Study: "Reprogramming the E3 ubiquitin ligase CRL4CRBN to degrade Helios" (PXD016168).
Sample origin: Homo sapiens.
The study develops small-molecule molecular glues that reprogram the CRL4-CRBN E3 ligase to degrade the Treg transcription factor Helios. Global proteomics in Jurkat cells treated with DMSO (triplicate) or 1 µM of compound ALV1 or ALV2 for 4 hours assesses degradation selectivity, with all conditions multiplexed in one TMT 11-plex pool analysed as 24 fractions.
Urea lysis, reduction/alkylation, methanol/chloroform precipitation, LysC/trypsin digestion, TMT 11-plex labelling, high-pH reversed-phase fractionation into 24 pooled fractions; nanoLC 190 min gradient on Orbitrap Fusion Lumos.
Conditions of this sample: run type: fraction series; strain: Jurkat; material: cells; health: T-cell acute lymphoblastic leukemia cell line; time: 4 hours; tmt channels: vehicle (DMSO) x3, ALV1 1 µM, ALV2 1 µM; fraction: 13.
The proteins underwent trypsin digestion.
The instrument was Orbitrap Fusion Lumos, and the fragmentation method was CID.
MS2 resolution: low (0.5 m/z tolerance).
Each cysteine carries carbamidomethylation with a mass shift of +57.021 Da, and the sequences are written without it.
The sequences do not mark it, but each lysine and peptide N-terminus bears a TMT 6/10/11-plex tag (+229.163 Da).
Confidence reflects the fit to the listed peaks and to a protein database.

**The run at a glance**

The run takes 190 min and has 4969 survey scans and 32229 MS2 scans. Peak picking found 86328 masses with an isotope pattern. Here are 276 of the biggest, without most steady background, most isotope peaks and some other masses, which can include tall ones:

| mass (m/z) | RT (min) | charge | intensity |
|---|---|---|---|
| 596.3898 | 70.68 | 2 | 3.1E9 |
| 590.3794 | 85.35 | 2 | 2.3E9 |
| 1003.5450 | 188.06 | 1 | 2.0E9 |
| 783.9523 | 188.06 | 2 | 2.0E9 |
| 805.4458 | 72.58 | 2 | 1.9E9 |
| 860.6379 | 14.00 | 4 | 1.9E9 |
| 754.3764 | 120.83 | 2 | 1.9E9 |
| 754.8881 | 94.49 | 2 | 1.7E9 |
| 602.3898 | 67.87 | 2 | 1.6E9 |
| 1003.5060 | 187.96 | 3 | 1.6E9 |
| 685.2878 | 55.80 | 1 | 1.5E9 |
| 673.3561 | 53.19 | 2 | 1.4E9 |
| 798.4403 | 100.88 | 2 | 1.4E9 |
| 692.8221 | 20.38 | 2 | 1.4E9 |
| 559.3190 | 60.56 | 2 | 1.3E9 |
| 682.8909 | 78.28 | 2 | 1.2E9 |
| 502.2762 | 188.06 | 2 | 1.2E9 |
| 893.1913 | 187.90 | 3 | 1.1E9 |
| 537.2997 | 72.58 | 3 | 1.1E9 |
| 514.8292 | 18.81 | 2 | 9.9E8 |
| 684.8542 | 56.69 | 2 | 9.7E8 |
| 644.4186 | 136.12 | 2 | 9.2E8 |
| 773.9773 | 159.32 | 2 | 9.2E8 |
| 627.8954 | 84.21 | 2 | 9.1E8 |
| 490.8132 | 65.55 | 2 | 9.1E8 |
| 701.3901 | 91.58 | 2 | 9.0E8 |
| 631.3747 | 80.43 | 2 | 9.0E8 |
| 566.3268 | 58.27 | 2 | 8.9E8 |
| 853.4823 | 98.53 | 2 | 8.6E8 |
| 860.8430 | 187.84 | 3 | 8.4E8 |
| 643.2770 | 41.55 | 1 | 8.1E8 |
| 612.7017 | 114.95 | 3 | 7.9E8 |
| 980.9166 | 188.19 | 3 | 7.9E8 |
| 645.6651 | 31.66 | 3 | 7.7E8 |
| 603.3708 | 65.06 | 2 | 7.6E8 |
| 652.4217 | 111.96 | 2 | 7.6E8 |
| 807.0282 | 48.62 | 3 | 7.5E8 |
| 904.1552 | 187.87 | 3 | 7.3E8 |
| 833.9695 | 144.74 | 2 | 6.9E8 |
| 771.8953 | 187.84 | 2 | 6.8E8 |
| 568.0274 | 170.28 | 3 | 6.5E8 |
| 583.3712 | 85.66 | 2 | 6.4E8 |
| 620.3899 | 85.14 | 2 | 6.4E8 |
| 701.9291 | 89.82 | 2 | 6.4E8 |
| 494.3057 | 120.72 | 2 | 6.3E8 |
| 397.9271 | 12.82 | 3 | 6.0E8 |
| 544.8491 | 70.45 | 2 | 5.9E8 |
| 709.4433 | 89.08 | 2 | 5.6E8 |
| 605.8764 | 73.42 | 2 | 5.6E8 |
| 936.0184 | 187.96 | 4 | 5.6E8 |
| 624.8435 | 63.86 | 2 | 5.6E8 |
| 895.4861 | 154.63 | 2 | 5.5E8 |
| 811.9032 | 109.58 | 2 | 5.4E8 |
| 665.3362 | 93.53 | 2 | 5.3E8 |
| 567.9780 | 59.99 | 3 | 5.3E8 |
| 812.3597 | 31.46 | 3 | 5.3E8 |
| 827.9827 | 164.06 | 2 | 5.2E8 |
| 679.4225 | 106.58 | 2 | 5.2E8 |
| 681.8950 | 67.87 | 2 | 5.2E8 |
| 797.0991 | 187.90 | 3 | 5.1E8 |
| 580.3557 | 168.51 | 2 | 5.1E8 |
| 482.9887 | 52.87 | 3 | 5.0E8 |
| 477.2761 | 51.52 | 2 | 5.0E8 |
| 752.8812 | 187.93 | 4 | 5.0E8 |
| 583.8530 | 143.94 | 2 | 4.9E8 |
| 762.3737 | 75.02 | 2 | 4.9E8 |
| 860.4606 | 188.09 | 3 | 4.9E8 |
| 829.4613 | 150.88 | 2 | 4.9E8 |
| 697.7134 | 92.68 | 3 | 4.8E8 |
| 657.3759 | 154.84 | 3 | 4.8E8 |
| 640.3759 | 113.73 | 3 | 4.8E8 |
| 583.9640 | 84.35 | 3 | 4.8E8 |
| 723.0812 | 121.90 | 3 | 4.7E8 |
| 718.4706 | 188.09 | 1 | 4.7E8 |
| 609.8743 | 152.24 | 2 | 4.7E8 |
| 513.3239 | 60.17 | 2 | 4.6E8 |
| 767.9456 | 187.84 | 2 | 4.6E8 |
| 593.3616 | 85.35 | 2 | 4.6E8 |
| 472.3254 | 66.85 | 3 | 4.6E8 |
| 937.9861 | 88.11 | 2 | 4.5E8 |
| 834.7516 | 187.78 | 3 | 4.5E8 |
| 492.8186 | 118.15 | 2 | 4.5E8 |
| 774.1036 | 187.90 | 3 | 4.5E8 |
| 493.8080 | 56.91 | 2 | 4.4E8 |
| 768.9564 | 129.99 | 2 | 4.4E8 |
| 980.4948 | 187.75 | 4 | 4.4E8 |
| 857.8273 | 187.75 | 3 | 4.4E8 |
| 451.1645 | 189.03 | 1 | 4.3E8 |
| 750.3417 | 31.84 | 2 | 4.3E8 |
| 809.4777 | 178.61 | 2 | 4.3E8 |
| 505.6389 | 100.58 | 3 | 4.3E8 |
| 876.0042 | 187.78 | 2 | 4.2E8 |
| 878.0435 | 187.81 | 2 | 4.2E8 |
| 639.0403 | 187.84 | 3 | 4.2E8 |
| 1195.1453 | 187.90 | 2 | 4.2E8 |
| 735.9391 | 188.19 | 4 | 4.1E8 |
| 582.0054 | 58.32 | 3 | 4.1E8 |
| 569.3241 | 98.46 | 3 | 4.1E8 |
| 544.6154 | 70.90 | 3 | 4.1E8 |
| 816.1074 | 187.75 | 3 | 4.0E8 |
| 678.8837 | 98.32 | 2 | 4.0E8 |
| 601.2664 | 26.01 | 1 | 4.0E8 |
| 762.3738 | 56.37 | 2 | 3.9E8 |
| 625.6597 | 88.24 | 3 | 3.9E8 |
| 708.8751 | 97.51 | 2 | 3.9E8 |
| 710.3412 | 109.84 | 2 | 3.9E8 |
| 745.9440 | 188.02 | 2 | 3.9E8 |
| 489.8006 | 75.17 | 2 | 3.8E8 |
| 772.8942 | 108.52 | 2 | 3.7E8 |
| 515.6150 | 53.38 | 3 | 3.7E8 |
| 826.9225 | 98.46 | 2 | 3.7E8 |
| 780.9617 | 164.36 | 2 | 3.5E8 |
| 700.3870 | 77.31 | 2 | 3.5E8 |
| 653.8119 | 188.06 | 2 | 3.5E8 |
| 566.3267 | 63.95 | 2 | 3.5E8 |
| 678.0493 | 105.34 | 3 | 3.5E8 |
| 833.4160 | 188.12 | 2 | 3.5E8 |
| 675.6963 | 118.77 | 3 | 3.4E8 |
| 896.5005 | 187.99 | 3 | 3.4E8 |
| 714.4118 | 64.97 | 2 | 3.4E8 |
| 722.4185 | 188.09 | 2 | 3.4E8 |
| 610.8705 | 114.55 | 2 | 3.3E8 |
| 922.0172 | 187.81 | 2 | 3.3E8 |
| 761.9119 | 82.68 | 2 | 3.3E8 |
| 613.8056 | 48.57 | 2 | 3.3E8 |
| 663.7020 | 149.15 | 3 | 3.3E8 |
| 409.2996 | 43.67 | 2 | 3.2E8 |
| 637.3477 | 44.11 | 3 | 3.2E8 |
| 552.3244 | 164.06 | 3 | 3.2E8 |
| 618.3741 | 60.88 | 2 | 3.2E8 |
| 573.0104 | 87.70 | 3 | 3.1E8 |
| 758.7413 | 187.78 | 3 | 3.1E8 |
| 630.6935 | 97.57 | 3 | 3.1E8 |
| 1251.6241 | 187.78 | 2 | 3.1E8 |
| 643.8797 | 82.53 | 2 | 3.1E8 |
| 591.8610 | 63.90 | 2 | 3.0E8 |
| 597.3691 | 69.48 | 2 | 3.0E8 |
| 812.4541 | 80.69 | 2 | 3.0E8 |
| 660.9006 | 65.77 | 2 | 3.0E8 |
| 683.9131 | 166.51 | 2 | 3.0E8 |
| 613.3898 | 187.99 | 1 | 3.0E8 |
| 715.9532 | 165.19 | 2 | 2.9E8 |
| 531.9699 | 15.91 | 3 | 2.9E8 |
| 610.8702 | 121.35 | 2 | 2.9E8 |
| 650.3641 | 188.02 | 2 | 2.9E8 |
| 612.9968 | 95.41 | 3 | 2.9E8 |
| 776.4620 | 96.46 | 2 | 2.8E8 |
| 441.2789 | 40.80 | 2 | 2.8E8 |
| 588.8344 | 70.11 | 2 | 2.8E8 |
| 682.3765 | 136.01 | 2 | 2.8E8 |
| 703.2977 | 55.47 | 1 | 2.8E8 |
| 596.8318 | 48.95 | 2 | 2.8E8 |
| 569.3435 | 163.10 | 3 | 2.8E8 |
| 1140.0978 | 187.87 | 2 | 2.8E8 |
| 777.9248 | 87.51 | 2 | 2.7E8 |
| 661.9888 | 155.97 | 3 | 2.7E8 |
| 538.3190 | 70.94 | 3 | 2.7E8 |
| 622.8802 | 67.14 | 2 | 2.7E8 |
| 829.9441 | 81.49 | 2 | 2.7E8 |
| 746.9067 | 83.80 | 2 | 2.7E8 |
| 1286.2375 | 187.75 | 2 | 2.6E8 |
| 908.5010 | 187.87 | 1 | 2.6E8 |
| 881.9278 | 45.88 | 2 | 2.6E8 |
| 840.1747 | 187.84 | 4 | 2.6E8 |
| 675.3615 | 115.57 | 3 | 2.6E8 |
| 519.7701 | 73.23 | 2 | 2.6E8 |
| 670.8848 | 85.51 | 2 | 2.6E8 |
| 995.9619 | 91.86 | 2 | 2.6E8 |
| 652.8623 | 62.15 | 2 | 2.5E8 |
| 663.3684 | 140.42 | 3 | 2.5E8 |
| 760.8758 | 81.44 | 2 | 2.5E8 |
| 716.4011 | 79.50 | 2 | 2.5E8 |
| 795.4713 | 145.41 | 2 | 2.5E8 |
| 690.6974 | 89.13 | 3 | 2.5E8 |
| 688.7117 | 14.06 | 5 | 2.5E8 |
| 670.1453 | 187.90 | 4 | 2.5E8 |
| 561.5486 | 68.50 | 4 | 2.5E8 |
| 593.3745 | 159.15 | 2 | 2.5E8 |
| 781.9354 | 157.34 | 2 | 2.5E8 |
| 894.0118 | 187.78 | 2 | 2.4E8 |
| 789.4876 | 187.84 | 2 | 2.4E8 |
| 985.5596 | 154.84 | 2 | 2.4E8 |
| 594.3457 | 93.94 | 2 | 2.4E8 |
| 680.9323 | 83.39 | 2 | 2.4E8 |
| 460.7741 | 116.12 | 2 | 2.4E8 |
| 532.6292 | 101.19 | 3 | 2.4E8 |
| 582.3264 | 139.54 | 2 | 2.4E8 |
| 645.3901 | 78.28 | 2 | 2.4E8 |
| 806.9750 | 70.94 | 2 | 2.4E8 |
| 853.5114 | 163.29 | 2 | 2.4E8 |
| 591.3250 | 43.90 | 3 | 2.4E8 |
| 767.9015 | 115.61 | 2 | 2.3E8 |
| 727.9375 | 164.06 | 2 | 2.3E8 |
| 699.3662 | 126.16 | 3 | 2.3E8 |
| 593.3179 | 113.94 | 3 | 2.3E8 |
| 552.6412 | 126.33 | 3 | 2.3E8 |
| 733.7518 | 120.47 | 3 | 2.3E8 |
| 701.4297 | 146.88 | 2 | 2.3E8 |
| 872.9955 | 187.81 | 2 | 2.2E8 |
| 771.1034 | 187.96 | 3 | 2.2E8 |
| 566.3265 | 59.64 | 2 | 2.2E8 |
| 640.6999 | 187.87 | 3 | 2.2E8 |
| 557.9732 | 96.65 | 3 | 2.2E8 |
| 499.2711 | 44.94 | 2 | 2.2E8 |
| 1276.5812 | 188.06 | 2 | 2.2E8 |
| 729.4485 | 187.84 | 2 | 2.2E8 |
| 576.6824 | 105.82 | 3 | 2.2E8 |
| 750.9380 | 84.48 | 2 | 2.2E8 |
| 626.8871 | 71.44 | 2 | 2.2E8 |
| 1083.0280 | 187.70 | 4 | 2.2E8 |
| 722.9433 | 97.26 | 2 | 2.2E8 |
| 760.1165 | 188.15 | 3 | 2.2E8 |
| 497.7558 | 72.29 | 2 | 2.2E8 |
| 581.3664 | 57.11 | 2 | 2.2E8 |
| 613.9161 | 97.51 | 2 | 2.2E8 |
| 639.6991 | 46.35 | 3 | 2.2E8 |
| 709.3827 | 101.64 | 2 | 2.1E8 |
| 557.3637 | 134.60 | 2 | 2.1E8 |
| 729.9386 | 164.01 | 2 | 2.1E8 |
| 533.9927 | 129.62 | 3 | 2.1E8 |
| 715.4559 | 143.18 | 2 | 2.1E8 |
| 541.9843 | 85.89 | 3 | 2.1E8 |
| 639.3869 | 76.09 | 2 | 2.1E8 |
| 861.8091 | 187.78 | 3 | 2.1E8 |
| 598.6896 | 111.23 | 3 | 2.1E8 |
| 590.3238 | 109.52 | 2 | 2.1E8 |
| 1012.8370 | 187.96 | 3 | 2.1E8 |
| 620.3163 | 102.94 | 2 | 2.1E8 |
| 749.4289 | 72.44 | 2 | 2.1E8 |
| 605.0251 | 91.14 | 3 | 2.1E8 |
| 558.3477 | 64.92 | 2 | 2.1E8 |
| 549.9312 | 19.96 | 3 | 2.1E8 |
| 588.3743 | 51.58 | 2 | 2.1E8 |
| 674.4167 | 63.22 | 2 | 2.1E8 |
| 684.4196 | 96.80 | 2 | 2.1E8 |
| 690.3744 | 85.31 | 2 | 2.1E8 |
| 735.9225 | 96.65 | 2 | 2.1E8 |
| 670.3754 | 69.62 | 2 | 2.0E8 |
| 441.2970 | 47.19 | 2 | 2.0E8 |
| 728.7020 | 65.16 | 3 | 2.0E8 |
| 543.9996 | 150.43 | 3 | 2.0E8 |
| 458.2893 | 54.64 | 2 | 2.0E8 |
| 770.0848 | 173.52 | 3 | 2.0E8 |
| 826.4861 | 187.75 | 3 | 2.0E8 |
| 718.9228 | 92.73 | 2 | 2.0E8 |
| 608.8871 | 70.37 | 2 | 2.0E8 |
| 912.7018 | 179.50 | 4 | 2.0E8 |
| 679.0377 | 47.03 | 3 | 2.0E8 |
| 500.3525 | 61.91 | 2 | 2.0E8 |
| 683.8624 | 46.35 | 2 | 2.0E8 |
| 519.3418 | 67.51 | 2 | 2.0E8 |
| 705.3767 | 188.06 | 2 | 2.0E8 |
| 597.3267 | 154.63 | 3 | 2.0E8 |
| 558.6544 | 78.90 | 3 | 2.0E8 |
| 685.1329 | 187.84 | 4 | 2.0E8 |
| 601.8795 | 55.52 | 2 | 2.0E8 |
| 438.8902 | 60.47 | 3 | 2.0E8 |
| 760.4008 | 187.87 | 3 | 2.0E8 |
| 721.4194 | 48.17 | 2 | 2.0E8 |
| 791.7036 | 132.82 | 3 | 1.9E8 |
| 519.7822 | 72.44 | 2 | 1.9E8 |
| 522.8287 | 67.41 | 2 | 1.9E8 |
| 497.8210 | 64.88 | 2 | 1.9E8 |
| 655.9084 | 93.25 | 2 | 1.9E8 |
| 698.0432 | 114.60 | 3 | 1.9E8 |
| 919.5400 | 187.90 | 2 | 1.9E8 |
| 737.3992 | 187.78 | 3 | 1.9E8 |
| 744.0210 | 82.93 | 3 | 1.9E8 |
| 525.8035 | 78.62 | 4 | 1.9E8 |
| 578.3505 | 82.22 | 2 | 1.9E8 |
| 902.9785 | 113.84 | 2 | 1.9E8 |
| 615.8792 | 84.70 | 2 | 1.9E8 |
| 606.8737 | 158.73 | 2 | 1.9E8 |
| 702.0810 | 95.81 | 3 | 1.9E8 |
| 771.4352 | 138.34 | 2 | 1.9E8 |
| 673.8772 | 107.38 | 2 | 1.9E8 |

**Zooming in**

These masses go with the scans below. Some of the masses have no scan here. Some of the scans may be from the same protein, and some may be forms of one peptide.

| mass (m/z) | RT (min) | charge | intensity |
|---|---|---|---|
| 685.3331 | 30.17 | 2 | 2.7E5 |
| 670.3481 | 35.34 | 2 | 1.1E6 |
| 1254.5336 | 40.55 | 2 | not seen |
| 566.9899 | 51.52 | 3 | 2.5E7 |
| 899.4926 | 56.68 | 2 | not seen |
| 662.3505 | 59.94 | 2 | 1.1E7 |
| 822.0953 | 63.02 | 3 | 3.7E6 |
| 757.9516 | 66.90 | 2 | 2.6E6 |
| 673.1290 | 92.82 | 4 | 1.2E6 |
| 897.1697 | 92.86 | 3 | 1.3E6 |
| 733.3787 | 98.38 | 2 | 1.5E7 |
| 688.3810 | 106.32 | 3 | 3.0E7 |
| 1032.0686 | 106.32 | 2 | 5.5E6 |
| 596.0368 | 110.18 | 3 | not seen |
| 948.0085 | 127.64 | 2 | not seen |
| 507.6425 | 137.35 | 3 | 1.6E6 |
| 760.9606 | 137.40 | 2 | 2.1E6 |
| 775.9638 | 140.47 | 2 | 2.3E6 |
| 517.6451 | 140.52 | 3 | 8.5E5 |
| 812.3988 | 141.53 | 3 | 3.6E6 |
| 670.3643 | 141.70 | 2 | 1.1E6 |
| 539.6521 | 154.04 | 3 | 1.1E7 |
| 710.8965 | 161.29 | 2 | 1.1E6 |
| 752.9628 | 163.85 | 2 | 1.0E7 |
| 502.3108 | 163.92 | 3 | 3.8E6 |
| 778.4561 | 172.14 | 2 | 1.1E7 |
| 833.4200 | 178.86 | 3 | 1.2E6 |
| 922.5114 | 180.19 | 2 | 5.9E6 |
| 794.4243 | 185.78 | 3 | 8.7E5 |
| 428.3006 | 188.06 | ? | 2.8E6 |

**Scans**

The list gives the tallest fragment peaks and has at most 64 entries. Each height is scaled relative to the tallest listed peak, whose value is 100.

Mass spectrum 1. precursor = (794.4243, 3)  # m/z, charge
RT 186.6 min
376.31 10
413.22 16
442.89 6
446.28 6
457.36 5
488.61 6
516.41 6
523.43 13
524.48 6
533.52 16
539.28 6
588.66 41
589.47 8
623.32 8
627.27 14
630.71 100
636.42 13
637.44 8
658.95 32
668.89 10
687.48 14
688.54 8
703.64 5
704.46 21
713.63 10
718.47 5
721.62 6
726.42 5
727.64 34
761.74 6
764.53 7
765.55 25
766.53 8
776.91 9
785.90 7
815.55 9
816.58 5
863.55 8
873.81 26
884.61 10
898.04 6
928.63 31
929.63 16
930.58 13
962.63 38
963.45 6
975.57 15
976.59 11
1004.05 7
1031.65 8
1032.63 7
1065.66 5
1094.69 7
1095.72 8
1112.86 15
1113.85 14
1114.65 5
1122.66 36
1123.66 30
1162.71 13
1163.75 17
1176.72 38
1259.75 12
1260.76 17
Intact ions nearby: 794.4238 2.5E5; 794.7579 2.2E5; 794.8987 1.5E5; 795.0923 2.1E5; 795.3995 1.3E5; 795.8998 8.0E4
Best match: NLMVQCFPPHYEIFK - 99%
From: Exocyst complex component 3 (EXOC3, O60645)
Matched peaks:
mz,ion
376.31,y1
523.43,y2
636.42,y3
765.55,y4
928.63,y5
1065.66,y6
533.52,y6++
1162.71,y7
1259.75,y8
630.71,y8++
457.36,b2
687.48,b4
815.55,b5
975.57,b6
1122.66,b7
658.95,b9++
727.64,b10++
873.81,b12++
718.47,b10-H2O++
688.54,b4 isotope
766.53,y4 isotope
816.58,b5 isotope
929.63,y5 isotope
976.59,b6 isotope
1123.66,b7 isotope

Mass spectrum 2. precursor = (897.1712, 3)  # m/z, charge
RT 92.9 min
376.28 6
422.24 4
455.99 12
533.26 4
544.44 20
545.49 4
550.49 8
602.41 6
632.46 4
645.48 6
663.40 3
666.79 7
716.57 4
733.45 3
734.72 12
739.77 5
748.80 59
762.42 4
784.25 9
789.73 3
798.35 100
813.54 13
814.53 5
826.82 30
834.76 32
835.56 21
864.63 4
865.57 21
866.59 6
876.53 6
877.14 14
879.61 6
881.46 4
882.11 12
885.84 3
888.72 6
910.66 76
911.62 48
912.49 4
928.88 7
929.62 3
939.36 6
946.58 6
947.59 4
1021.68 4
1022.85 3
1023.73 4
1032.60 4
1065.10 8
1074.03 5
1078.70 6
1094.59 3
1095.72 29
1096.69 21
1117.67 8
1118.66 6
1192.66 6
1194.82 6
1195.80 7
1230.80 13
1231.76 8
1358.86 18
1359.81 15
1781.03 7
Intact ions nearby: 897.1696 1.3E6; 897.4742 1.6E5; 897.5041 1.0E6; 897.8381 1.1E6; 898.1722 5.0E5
Best match: SSVETTPSVIQHVGQPPATPAK - 99%
From: BCL-6 corepressor (BCOR, Q6W2J9)
Matched peaks:
mz,ion
544.44,y3
645.48,y4
716.57,y5
813.54,y6
910.66,y7
455.99,y7++
1095.72,y9
1194.82,y10
928.88,y16++
632.46,b4
733.45,b5
1117.67,b9
1230.80,b10
1358.86,b11
748.80,b12++
798.35,b13++
826.82,b14++
939.36,b16++
1021.68,y8-NH3
1078.70,y9-NH3
545.49,y3 isotope
814.53,y6 isotope
911.62,y7 isotope
1022.85,y8-NH3 isotope
1096.69,y9 isotope
1118.66,b9 isotope
1231.76,b10 isotope
1359.81,b11 isotope

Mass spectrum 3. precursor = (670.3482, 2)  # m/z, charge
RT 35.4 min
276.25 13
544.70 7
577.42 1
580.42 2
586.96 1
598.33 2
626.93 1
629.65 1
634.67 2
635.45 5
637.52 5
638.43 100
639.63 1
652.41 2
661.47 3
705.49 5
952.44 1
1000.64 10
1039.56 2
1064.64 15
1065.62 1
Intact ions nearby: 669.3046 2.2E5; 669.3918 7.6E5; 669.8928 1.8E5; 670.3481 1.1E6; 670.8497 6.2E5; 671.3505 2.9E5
Best match: AYLQPM[+15.9949]DTR - 99%
From: Trafficking protein particle complex subunit 13 (TRAPPC13, A5PLN9)
Matched peaks:
mz,ion
276.25,y2
635.45,y5
577.42,b3
705.49,b4
1064.64,b7
661.47,parent-H2O++
1065.62,b7 isotope

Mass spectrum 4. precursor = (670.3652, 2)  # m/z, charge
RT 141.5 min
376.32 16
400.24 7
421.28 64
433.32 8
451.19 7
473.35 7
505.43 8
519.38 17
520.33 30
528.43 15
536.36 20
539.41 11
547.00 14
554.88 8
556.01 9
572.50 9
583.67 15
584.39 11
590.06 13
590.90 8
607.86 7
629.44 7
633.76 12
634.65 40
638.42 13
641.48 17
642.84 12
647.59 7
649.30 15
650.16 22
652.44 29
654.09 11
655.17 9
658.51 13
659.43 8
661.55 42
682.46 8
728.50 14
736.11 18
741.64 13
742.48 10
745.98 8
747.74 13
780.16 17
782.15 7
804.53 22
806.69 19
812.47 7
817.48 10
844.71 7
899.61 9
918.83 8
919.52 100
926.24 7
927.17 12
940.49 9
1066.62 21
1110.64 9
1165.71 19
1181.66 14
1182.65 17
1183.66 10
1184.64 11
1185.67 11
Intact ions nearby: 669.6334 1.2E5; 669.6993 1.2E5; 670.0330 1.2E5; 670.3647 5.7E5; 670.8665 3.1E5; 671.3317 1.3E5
Best match: GIQFEDFVR - 99%
From: Carbohydrate sulfotransferase 10 (CHST10, O43529)
Matched peaks:
mz,ion
421.28,y3
536.36,y4
812.47,y6
940.49,y7
400.24,b2
528.43,b3
804.53,b5
919.52,b6
1066.62,b7
1165.71,b8
658.51,b4-NH3
661.55,parent-H2O++

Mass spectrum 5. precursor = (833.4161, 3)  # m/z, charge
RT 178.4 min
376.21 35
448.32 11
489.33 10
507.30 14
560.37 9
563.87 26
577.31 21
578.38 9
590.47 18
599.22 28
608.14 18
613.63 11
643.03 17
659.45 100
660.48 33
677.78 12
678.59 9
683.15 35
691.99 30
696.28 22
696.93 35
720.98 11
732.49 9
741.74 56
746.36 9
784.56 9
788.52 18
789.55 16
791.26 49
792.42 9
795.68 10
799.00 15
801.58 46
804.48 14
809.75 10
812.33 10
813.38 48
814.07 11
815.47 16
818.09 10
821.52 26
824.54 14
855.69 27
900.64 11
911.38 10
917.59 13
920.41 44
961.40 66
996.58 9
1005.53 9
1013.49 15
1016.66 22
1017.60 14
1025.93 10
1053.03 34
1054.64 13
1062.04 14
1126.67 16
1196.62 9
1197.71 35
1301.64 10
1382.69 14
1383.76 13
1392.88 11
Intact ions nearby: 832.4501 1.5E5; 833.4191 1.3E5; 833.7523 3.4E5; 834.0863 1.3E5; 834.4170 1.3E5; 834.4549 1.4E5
Best match: WDPTGNLLASCSDDM[+15.9949]TLK - 99%
From: F-box-like/WD repeat-containing protein TBL1XR1 (TBL1XR1, Q9BZK7)
Matched peaks:
mz,ion
376.21,y1
489.33,y2
590.47,y3
1054.64,y7
1301.64,y9
900.64,b6
1013.49,b7
1126.67,b8
1197.71,b9
1005.53,b16++
1062.04,b17++
1196.62,y8-H2O
1053.03,b17-H2O++
996.58,b7-NH3 or b16-H2O++

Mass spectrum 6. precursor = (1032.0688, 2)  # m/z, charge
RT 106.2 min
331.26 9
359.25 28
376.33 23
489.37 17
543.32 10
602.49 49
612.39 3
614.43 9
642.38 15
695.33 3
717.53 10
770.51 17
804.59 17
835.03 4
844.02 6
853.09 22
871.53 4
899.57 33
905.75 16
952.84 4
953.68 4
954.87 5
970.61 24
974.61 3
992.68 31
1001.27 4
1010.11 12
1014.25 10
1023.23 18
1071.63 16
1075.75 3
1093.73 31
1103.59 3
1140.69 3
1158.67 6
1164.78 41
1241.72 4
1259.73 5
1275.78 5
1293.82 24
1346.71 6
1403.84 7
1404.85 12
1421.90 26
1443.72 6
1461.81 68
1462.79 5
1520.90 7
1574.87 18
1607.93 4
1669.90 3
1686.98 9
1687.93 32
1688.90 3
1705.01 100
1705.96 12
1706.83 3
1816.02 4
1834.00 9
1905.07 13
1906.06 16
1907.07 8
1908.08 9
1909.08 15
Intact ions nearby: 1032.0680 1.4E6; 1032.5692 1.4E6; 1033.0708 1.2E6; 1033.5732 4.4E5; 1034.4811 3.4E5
Best match: EPSVQEATSTSDILK - 99%
From: Serine/arginine repetitive matrix protein 1 (SRRM1, Q8IYB3)
Matched peaks:
mz,ion
376.33,y1
489.37,y2
602.49,y3
717.53,y4
804.59,y5
905.75,y6
992.68,y7
1093.73,y8
1164.78,y9
1293.82,y10
1421.90,y11
1520.90,y12
1607.93,y13
1705.01,y14
853.09,y14++
359.25,b1
543.32,b3
642.38,b4
770.51,b5
899.57,b6
970.61,b7
1071.63,b8
1158.67,b9
1259.73,b10
1346.71,b11
1461.81,b12
1574.87,b13
1687.93,b14
974.61,y7-H2O
1075.75,y8-H2O
1275.78,y10-H2O
1403.84,y11-H2O
1404.85,y11-NH3
1686.98,y14-H2O
844.02,y14-H2O++
1140.69,b9-H2O
1241.72,b10-H2O
1443.72,b12-H2O
1669.90,b14-H2O
331.26,a1
614.43,a4
871.53,a6
1023.23,parent-H2O++
1462.79,b12 isotope
1688.90,b14 isotope
1705.96,y14 isotope

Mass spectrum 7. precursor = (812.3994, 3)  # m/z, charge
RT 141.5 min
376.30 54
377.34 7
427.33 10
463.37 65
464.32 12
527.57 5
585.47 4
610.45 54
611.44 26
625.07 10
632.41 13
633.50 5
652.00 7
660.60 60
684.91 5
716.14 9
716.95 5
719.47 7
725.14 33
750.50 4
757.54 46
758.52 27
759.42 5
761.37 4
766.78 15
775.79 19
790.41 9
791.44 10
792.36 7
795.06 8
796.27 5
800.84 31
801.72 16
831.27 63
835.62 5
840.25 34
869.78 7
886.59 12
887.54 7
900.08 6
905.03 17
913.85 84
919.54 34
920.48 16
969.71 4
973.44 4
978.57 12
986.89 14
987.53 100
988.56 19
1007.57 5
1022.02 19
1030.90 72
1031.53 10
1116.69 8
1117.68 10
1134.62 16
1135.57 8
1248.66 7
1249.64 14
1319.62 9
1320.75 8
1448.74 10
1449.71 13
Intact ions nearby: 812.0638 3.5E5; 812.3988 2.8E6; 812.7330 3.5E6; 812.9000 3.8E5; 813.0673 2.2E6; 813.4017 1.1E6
Best match: CELSAESQNAETEFFSK - 99%
From: SCL-interrupting locus protein (STIL, Q15468)
Matched peaks:
mz,ion
376.30,y1
463.37,y2
610.45,y3
757.54,y4
886.59,y5
987.53,y6
1116.69,y7
632.41,b3
719.47,b4
790.41,b5
919.54,b6
1134.62,b8
1248.66,b9
625.07,b9++
1319.62,b10
660.60,b10++
1448.74,b11
725.14,b11++
775.79,b12++
840.25,b13++
913.85,b14++
986.89,b15++
1030.90,b16++
969.71,y6-H2O
585.47,y8-H2O++
831.27,b13-H2O++
377.34,y1 isotope
464.32,y2 isotope
611.44,y3 isotope
633.50,b3 isotope
758.52,y4 isotope
887.54,y5 isotope
920.48,b6 isotope
1135.57,b8 isotope
1320.75,b10 isotope

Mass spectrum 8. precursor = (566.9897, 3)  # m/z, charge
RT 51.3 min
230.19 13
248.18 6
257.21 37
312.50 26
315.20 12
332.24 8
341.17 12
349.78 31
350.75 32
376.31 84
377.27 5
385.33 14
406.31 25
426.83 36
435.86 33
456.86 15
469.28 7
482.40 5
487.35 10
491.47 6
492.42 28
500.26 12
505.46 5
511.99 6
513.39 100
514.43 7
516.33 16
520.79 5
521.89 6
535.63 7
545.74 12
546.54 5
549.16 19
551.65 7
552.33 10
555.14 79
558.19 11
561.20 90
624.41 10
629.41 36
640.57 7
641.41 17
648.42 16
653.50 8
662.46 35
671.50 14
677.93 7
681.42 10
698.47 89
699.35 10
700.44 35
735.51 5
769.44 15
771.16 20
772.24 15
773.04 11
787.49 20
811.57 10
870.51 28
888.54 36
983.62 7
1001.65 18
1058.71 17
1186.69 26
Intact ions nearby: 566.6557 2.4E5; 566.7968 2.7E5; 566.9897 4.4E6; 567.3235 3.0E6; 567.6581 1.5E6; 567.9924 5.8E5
Best match: DGNLASTLGQHK - 99%
From: F-box-like/WD repeat-containing protein TBL1XR1 (TBL1XR1, Q9BZK7) (or a close relative)
Matched peaks:
mz,ion
376.31,y1
513.39,y2
257.21,y2++
641.41,y3
698.47,y4
349.78,y4++
811.57,y5
406.31,y5++
456.86,y6++
500.26,y7++
677.93,y11++
516.33,b3
629.41,b4
315.20,b4++
700.44,b5
350.75,b5++
787.49,b6
888.54,b7
1001.65,b8
1058.71,b9
1186.69,b10
662.46,b11++
624.41,y3-NH3
681.42,y4-NH3
491.47,y7-H2O++
640.57,y10-H2O++
769.44,b6-H2O
870.51,b7-H2O
435.86,b7-H2O++
983.62,b8-H2O
492.42,b8-H2O++
520.79,b9-H2O++
653.50,b11-H2O++
561.20,parent-H2O+++
377.27,y1 isotope
514.43,y2 isotope
699.35,y4 isotope

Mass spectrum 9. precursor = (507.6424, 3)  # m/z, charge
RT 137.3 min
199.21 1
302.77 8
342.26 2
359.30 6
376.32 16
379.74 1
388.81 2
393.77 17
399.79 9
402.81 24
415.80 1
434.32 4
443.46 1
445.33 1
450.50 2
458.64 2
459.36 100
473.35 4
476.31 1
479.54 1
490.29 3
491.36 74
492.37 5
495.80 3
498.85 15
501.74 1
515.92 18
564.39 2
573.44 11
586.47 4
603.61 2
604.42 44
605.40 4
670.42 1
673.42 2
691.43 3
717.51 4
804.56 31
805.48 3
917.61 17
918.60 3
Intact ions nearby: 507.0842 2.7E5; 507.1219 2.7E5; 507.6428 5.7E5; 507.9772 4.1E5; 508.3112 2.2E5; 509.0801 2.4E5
Best match: VM[+15.9949]AGSLLLDK - 99%
From: Cytoplasmic FMR1-interacting protein 1 (CYFIP1, Q7L576)
Matched peaks:
mz,ion
376.32,y1
491.36,y2
717.51,y4
476.31,b2
691.43,b5
804.56,b6
402.81,b6++
515.92,b8++
573.44,b9++
473.35,y2-H2O
673.42,b5-H2O
393.77,b6-H2O++
459.36,y6++ or b7++
604.42,y3 or b4
917.61,y6 or b7
492.37,y2 isotope
805.48,b6 isotope

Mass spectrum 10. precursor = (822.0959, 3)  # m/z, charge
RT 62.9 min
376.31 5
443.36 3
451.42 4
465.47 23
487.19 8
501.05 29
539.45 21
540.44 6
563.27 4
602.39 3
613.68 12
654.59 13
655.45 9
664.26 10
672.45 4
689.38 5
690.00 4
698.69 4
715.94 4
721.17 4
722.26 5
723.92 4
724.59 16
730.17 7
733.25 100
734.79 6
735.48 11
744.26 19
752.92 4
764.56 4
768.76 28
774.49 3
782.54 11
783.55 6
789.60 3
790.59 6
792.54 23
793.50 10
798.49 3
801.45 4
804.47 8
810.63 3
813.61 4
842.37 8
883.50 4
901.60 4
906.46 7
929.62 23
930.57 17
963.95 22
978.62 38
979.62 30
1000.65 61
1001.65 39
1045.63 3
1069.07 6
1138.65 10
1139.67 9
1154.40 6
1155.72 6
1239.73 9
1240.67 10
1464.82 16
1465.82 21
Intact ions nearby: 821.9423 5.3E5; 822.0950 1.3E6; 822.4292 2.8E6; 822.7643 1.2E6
Best match: VYATQHAPQTCPVQDYK - 99%
From: Isoform 2 of Uncharacterized protein KIAA1958 (KIAA1958, Q8N8K9-2)
Matched peaks:
mz,ion
376.31,y1
539.45,y2
654.59,y3
782.54,y4
978.62,y6
1138.65,y7
1239.73,y8
1464.82,y10
733.25,y10++
768.76,y11++
792.54,b5
929.62,b6
465.47,b6++
1000.65,b7
501.05,b7++
613.68,b9++
664.26,b10++
744.26,b11++
842.37,b13++
963.95,b15++
723.92,y10-H2O++
774.49,b5-H2O
793.50,b5 isotope
930.57,b6 isotope
979.62,y6 isotope
1001.65,b7 isotope
1139.67,y7 isotope

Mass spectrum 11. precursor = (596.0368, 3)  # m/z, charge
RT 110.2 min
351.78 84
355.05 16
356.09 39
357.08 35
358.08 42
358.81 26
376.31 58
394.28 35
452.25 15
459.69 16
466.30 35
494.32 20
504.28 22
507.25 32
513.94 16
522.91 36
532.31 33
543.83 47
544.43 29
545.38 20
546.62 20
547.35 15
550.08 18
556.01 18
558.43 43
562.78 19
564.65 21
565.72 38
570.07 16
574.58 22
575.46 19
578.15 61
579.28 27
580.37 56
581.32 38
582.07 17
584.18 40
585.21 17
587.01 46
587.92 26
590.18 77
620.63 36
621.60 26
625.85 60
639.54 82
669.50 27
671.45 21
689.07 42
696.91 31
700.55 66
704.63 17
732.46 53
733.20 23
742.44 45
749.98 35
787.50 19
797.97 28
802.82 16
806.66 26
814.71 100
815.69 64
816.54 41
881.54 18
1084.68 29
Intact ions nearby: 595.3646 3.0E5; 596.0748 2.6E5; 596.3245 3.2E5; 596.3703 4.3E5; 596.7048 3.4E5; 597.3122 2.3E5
Best match: KDAGTIAGLNVLR - 99%
From: Heat shock cognate 71 kDa protein (HSPA8, P11142)
Matched peaks:
mz,ion
671.45,y6
742.44,y7
507.25,y10++
1084.68,y11
351.78,b2++
466.30,b5++
522.91,b6++
558.43,b7++
587.01,b8++
700.55,b10++
749.98,b11++
806.66,b12++
513.94,b6-H2O++
590.18,parent-H2O+++

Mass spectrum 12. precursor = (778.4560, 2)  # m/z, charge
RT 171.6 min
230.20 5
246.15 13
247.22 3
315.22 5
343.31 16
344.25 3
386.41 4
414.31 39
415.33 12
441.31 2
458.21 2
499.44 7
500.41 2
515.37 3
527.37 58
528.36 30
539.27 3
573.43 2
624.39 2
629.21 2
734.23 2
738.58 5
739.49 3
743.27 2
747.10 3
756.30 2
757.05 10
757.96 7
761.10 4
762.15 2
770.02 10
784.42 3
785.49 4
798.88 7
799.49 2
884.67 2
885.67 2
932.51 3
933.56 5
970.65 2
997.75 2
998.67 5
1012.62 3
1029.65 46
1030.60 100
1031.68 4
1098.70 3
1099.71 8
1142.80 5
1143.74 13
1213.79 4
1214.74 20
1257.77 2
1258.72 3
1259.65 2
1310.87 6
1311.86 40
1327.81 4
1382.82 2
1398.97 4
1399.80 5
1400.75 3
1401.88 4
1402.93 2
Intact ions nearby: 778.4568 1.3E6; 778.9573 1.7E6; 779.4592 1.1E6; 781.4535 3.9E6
Best match: LALPPYLTPDAR - 99%
From: Ribosomal protein S6 kinase beta-2 (RPS6KB2, Q9UBS0)
Matched peaks:
mz,ion
246.15,y2
458.21,y4
932.51,y8
1029.65,y9
515.37,y9++
1142.80,y10
1213.79,y11
343.31,b1
414.31,b2
527.37,b3
884.67,b6
997.75,b7
1098.70,b8
1310.87,b10
1012.62,y9-NH3
315.22,a1
386.41,a2
499.44,a3
415.33,b2 isotope

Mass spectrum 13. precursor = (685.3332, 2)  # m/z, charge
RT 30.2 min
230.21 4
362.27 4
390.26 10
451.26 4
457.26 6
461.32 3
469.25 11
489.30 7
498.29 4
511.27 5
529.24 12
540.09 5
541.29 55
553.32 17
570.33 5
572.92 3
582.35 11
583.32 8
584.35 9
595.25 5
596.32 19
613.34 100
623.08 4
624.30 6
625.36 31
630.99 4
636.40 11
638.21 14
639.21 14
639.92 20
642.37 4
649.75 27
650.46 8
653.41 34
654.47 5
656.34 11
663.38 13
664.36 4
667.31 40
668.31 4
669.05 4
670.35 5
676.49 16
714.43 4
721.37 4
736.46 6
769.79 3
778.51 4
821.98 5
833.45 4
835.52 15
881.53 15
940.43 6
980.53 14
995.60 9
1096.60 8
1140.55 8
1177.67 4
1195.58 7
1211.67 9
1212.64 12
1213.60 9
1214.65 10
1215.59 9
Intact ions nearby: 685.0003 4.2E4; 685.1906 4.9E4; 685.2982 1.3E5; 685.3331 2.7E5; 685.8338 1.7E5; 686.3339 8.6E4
Best match: CVCSVCTVR - 99%
From: E3 ubiquitin-protein ligase TRIM65 (TRIM65, Q6PJ69)
Matched peaks:
mz,ion
721.37,y6
881.53,y7
980.53,y8
390.26,b1
489.30,b2
736.46,b4
835.52,b5
995.60,b6
1096.60,b7
1195.58,b8
1177.67,b8-H2O
362.27,a1
461.32,a2
676.49,parent-H2O++

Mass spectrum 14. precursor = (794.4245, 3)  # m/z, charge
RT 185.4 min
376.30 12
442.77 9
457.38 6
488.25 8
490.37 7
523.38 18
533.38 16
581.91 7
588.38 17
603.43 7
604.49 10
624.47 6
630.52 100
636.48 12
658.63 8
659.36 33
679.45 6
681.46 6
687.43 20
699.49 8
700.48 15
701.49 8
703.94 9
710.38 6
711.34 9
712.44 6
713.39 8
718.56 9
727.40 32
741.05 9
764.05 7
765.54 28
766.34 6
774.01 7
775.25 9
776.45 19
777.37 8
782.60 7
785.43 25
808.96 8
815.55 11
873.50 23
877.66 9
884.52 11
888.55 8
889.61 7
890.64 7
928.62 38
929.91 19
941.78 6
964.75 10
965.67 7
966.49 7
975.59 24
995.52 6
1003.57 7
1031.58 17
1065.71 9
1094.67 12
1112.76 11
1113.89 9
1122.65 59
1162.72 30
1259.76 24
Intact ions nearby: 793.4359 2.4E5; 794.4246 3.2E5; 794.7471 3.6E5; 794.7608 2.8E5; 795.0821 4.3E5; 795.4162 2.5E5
The same precursor as scan 1. The peaks in common include that scan's y3, y4, y5, y6, y6++, y7, y8 and y8++.
Best match: NLMVQCFPPHYEIFK - 99%
From: Exocyst complex component 3 (EXOC3, O60645)
Matched peaks:
mz,ion
376.30,y1
523.38,y2
636.48,y3
765.54,y4
928.62,y5
1065.71,y6
533.38,y6++
1162.72,y7
581.91,y7++
1259.76,y8
630.52,y8++
703.94,y9++
457.38,b2
588.38,b3
687.43,b4
815.55,b5
975.59,b6
1122.65,b7
727.40,b10++
808.96,b11++
873.50,b12++
929.91,b13++
1003.57,b14++
888.55,y12-H2O++
718.56,b10-H2O++
766.34,y4 isotope

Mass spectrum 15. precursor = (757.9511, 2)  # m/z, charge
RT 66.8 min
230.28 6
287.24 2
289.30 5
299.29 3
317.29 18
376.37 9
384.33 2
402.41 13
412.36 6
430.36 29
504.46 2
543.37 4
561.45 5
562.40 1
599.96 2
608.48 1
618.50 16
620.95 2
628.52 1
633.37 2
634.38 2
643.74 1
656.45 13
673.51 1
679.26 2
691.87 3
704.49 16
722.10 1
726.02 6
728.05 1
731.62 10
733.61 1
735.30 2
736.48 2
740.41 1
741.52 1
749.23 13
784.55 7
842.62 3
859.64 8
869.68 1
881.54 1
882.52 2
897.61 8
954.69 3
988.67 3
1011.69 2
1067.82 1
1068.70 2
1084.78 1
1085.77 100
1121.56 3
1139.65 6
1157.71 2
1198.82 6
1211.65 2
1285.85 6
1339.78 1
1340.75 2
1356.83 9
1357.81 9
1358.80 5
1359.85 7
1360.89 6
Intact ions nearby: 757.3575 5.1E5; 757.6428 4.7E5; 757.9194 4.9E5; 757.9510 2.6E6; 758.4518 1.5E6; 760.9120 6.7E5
Best match: SIPEQLGGQK - 99%
From: SCL-interrupting locus protein (STIL, Q15468)
Matched peaks:
mz,ion
376.37,y1
504.46,y2
561.45,y3
618.50,y4
731.62,y5
859.64,y6
988.67,y7
1085.77,y8
1198.82,y9
599.96,y9++
317.29,b1
430.36,b2
656.45,b4
784.55,b5
897.61,b6
954.69,b7
1011.69,b8
1139.65,b9
842.62,y6-NH3
412.36,b2-H2O
1121.56,b9-H2O
289.30,a1
402.41,a2
749.23,parent-H2O++
562.40,y3 isotope

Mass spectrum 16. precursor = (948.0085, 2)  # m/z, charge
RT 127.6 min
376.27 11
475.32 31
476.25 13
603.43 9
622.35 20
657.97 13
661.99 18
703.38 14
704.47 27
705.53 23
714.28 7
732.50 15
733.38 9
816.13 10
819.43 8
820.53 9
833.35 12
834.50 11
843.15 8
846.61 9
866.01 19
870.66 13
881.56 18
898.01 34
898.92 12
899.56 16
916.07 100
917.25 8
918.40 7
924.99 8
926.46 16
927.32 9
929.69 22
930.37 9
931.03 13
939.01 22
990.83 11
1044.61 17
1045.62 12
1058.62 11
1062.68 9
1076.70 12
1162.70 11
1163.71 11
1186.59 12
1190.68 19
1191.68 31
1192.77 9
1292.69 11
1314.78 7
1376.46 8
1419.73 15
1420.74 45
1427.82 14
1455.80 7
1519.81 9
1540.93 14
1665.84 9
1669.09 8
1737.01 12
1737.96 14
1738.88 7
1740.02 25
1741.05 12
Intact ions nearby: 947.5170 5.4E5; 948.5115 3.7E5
Best match: ETQDLIEQGALLQAH - 99%
From: Exocyst complex component 3 (EXOC3, O60645)
Matched peaks:
mz,ion
1192.77,y11
703.38,b4
929.69,b6
1058.62,b7
1186.59,b8
1314.78,b10
1427.82,b11
1540.93,b12
1669.09,b13
1740.02,b14
819.43,y8-H2O
820.53,y8-NH3
1519.81,y14-NH3
939.01,parent-H2O++
1741.05,b14 isotope

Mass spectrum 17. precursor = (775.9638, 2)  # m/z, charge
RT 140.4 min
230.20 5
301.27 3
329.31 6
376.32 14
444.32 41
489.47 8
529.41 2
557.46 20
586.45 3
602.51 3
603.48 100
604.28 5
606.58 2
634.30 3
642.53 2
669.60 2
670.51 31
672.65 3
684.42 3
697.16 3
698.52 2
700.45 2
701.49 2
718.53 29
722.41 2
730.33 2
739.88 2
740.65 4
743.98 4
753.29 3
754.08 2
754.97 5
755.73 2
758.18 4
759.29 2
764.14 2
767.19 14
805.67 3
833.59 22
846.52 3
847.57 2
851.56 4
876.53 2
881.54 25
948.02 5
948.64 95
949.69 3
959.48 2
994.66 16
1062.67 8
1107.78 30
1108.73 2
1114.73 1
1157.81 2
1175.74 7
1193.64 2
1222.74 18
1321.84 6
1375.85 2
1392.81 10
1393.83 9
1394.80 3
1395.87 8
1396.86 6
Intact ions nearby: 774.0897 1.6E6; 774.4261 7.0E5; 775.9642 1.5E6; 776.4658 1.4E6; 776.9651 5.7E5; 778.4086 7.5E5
Best match: MKDNDIK - 90%
From: GPI ethanolamine phosphate transferase, stabilizing subunit (PIGF, Q07326)
Matched peaks:
mz,ion
376.32,y1
489.47,y2
1062.67,b5
1175.74,b6
586.45,y3-H2O
1157.81,b6-H2O
805.67,a3
718.53,y4 or b2
833.59,b3 or y5
767.19,parent-H2O++

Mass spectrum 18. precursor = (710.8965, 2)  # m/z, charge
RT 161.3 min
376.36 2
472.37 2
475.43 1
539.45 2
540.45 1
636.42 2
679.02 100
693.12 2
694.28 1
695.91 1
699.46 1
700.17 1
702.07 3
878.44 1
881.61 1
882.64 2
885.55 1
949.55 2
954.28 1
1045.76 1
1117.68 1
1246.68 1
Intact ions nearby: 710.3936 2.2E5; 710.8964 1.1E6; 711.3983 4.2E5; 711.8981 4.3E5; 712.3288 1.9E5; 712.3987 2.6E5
Best match: GCM[+15.9949]LIELALR - 60%
From: Golgi phosphoprotein 3 (GOLPH3, Q9H4A6), if the peptide is right
Matched peaks:
mz,ion
472.37,y4
949.55,b6
1246.68,b9
702.07,parent-H2O++

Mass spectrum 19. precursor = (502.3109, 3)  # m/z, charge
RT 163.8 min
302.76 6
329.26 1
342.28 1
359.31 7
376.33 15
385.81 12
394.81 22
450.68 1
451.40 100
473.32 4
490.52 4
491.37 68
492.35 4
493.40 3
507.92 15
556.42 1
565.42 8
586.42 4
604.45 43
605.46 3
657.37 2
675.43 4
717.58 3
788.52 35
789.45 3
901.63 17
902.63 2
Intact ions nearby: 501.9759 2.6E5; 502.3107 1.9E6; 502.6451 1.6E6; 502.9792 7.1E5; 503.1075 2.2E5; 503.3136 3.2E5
Relative to scan 9, the neutral mass is about 15.99 Da lighter. Shared peaks include scan 9's y1, y2 and y4. Moved by the same mass, divided by the ion's charge: that scan's b5 to 675.43, b6 to 788.52, b6++ to 394.81, b8++ to 507.92, b9++ to 565.42.
Best match: VMAGSLLLDK - 99%
From: Cytoplasmic FMR1-interacting protein 1 (CYFIP1, Q7L576)
Matched peaks:
mz,ion
376.33,y1
491.37,y2
604.45,y3
302.76,y3++
717.58,y4
329.26,b1
675.43,b5
788.52,b6
394.81,b6++
901.63,b7
451.40,b7++
507.92,b8++
565.42,b9++
473.32,y2-H2O
586.42,y3-H2O
657.37,b5-H2O
385.81,b6-H2O++
492.35,y2 isotope
605.46,y3 isotope
789.45,b6 isotope
902.63,b7 isotope

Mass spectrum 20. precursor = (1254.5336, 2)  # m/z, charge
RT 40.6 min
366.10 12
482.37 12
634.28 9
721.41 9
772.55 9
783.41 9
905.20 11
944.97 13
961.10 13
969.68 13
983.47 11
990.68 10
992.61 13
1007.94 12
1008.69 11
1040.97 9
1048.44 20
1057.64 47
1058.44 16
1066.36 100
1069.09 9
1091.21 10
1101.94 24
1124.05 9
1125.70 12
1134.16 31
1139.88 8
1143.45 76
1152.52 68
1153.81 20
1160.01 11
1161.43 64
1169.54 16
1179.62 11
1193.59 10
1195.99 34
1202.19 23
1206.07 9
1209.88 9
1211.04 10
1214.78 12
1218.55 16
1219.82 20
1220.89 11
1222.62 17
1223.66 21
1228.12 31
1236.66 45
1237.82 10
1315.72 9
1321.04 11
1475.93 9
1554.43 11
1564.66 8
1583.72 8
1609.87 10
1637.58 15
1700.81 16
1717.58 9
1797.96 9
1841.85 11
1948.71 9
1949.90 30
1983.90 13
Best match: unknown

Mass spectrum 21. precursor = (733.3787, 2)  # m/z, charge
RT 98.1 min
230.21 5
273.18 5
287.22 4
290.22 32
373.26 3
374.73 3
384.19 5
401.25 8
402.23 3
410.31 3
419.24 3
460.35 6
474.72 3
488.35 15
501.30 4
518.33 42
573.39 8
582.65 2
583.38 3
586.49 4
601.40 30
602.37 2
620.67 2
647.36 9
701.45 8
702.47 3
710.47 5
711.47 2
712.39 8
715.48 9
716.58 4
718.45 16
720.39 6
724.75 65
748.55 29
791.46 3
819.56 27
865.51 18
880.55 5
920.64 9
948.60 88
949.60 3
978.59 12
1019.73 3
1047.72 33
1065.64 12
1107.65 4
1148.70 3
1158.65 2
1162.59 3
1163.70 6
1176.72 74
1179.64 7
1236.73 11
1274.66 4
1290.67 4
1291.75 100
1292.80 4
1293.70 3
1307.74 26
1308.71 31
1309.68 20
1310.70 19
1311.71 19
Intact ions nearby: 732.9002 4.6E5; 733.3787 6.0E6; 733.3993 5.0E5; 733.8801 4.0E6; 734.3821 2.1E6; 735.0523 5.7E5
Best match: GNSLFAEVEDR - 99%
From: Protein Spindly (SPDL1, Q96EA4)
Matched peaks:
mz,ion
290.22,y2
419.24,y3
518.33,y4
647.36,y5
718.45,y6
865.51,y7
978.59,y8
1065.64,y9
1179.64,y10
287.22,b1
488.35,b3
601.40,b4
748.55,b5
819.56,b6
948.60,b7
1047.72,b8
1176.72,b9
1291.75,b10
273.18,y2-NH3
501.30,y4-NH3
701.45,y6-NH3
1162.59,y10-NH3
384.19,b2-NH3
583.38,b4-H2O
1158.65,b9-H2O
1274.66,b10-NH3
373.26,a2
460.35,a3
573.39,a4
920.64,a7
1019.73,a8
1148.70,a9
724.75,parent-H2O++
602.37,b4 isotope
702.47,y6-NH3 isotope
949.60,b7 isotope
1292.80,b10 isotope

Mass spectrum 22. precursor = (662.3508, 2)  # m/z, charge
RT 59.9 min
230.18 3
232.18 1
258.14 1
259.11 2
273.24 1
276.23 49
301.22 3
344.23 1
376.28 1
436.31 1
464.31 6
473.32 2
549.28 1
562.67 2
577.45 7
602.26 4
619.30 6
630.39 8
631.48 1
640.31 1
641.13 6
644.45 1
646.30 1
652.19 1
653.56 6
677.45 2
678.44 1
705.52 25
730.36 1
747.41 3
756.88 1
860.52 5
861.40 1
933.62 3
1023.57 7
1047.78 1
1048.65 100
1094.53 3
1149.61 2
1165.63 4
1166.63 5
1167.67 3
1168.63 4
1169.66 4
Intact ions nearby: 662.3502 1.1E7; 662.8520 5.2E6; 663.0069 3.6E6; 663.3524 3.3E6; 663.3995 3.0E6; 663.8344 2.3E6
Relative to scan 3, the neutral mass is about 15.99 Da lighter. The peaks in common include that scan's b3, b4 and y2. Moved by the same mass: scan 3's b7 to 1048.65, y5 to 619.30.
Best match: AYLQPMDTR - 99%
From: Trafficking protein particle complex subunit 13 (TRAPPC13, A5PLN9)
Matched peaks:
mz,ion
276.23,y2
619.30,y5
747.41,y6
860.52,y7
1023.57,y8
464.31,b2
577.45,b3
705.52,b4
933.62,b6
1048.65,b7
1149.61,b8
602.26,y5-NH3
653.56,parent-H2O++
861.40,y7 isotope

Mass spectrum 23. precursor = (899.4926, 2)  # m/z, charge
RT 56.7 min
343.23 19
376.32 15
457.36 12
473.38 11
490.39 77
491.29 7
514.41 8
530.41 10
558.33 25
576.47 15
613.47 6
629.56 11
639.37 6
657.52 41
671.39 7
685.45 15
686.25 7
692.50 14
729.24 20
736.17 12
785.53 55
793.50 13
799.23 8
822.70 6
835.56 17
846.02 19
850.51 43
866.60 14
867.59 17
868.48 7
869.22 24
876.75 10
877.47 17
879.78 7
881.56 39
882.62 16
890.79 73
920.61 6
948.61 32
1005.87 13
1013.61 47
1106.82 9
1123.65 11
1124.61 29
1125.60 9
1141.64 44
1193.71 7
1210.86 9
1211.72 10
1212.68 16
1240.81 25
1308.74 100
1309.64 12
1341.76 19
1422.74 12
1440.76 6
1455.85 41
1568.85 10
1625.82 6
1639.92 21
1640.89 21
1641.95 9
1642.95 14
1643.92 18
Best match: INTVQYGTSDNK - 99%
From: Zinc finger-containing ubiquitin peptidase 1 (ZUP1, Q96AP4)
Matched peaks:
mz,ion
376.32,y1
490.39,y2
692.50,y4
793.50,y5
850.51,y6
1013.61,y7
1141.64,y8
1240.81,y9
1341.76,y10
671.39,y10++
1455.85,y11
343.23,b1
457.36,b2
558.33,b3
657.52,b4
785.53,b5
948.61,b6
1106.82,b8
1193.71,b9
1308.74,b10
1422.74,b11
473.38,y2-NH3
1123.65,y8-H2O
1124.61,y8-NH3
639.37,b4-H2O
530.41,a3
629.56,a4
920.61,a6
890.79,parent-H2O++
491.29,y2 isotope
1125.60,y8-NH3 isotope
1309.64,b10 isotope

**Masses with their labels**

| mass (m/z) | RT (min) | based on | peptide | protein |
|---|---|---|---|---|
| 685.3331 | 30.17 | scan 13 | CVCSVCTVR | TRIM65 |
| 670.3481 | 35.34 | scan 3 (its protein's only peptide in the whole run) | AYLQPM[+15.9949]DTR | TRAPPC13 (rests on one peptide) |
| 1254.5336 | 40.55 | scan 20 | no label | - |
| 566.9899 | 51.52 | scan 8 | DGNLASTLGQHK | TBL1XR1 (or a close relative) |
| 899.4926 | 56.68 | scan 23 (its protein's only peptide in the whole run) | INTVQYGTSDNK | ZUP1 (rests on one peptide) |
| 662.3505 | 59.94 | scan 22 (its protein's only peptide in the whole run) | AYLQPMDTR | TRAPPC13 (rests on one peptide) |
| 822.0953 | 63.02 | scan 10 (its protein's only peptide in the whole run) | VYATQHAPQTCPVQDYK | Isoform 2 of Uncharacterized protein KIAA1958 (Q8N8K9-2) (rests on one peptide) |
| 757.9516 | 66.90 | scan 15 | SIPEQLGGQK | STIL |
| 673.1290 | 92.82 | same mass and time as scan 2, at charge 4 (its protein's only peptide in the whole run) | SSVETTPSVIQHVGQPPATPAK | BCOR (rests on one peptide) |
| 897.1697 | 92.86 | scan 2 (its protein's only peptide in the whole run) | SSVETTPSVIQHVGQPPATPAK | BCOR (rests on one peptide) |
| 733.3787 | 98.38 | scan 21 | GNSLFAEVEDR | SPDL1 |
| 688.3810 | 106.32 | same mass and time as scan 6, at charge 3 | EPSVQEATSTSDILK | SRRM1 |
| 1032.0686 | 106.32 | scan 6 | EPSVQEATSTSDILK | SRRM1 |
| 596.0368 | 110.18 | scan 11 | KDAGTIAGLNVLR | HSPA8 |
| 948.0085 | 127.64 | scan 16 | ETQDLIEQGALLQAH | EXOC3 |
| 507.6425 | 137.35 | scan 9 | VM[+15.9949]AGSLLLDK | CYFIP1 |
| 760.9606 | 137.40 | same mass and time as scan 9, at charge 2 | VM[+15.9949]AGSLLLDK | CYFIP1 |
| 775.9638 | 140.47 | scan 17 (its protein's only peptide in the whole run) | MKDNDIK | PIGF (rests on one peptide) |
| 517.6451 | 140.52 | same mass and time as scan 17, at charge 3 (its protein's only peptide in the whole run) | MKDNDIK | PIGF (rests on one peptide) |
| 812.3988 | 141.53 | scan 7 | CELSAESQNAETEFFSK | STIL |
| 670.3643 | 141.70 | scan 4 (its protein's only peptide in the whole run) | GIQFEDFVR | CHST10 (rests on one peptide) |
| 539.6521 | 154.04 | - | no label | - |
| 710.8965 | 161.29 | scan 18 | GCM[+15.9949]LIELALR (uncertain) | GOLPH3, if the peptide is right |
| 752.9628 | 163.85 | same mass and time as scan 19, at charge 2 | VMAGSLLLDK | CYFIP1 |
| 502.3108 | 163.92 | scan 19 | VMAGSLLLDK | CYFIP1 |
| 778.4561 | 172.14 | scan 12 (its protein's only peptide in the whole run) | LALPPYLTPDAR | RPS6KB2 (rests on one peptide) |
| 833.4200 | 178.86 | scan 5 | WDPTGNLLASCSDDM[+15.9949]TLK | TBL1XR1 |
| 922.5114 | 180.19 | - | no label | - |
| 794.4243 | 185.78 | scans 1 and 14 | NLMVQCFPPHYEIFK | EXOC3 |
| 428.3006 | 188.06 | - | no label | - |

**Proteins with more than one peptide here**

- Scans 1, 14 and 16: 2 peptides of Exocyst complex component 3 (EXOC3, O60645). These scans cover residues 128-142 and 295-309 of its 745 residues.
- Scans 5 and 8: 2 peptides of F-box-like/WD repeat-containing protein TBL1XR1 (TBL1XR1, Q9BZK7). These scans cover residues 255-266 and 357-374 of its 514 residues. 1 of the peptides could also come from a close relative.
- Scans 7 and 15: 2 peptides of SCL-interrupting locus protein (STIL, Q15468). These scans cover residues 353-369 and 1159-1168 of its 1287 residues.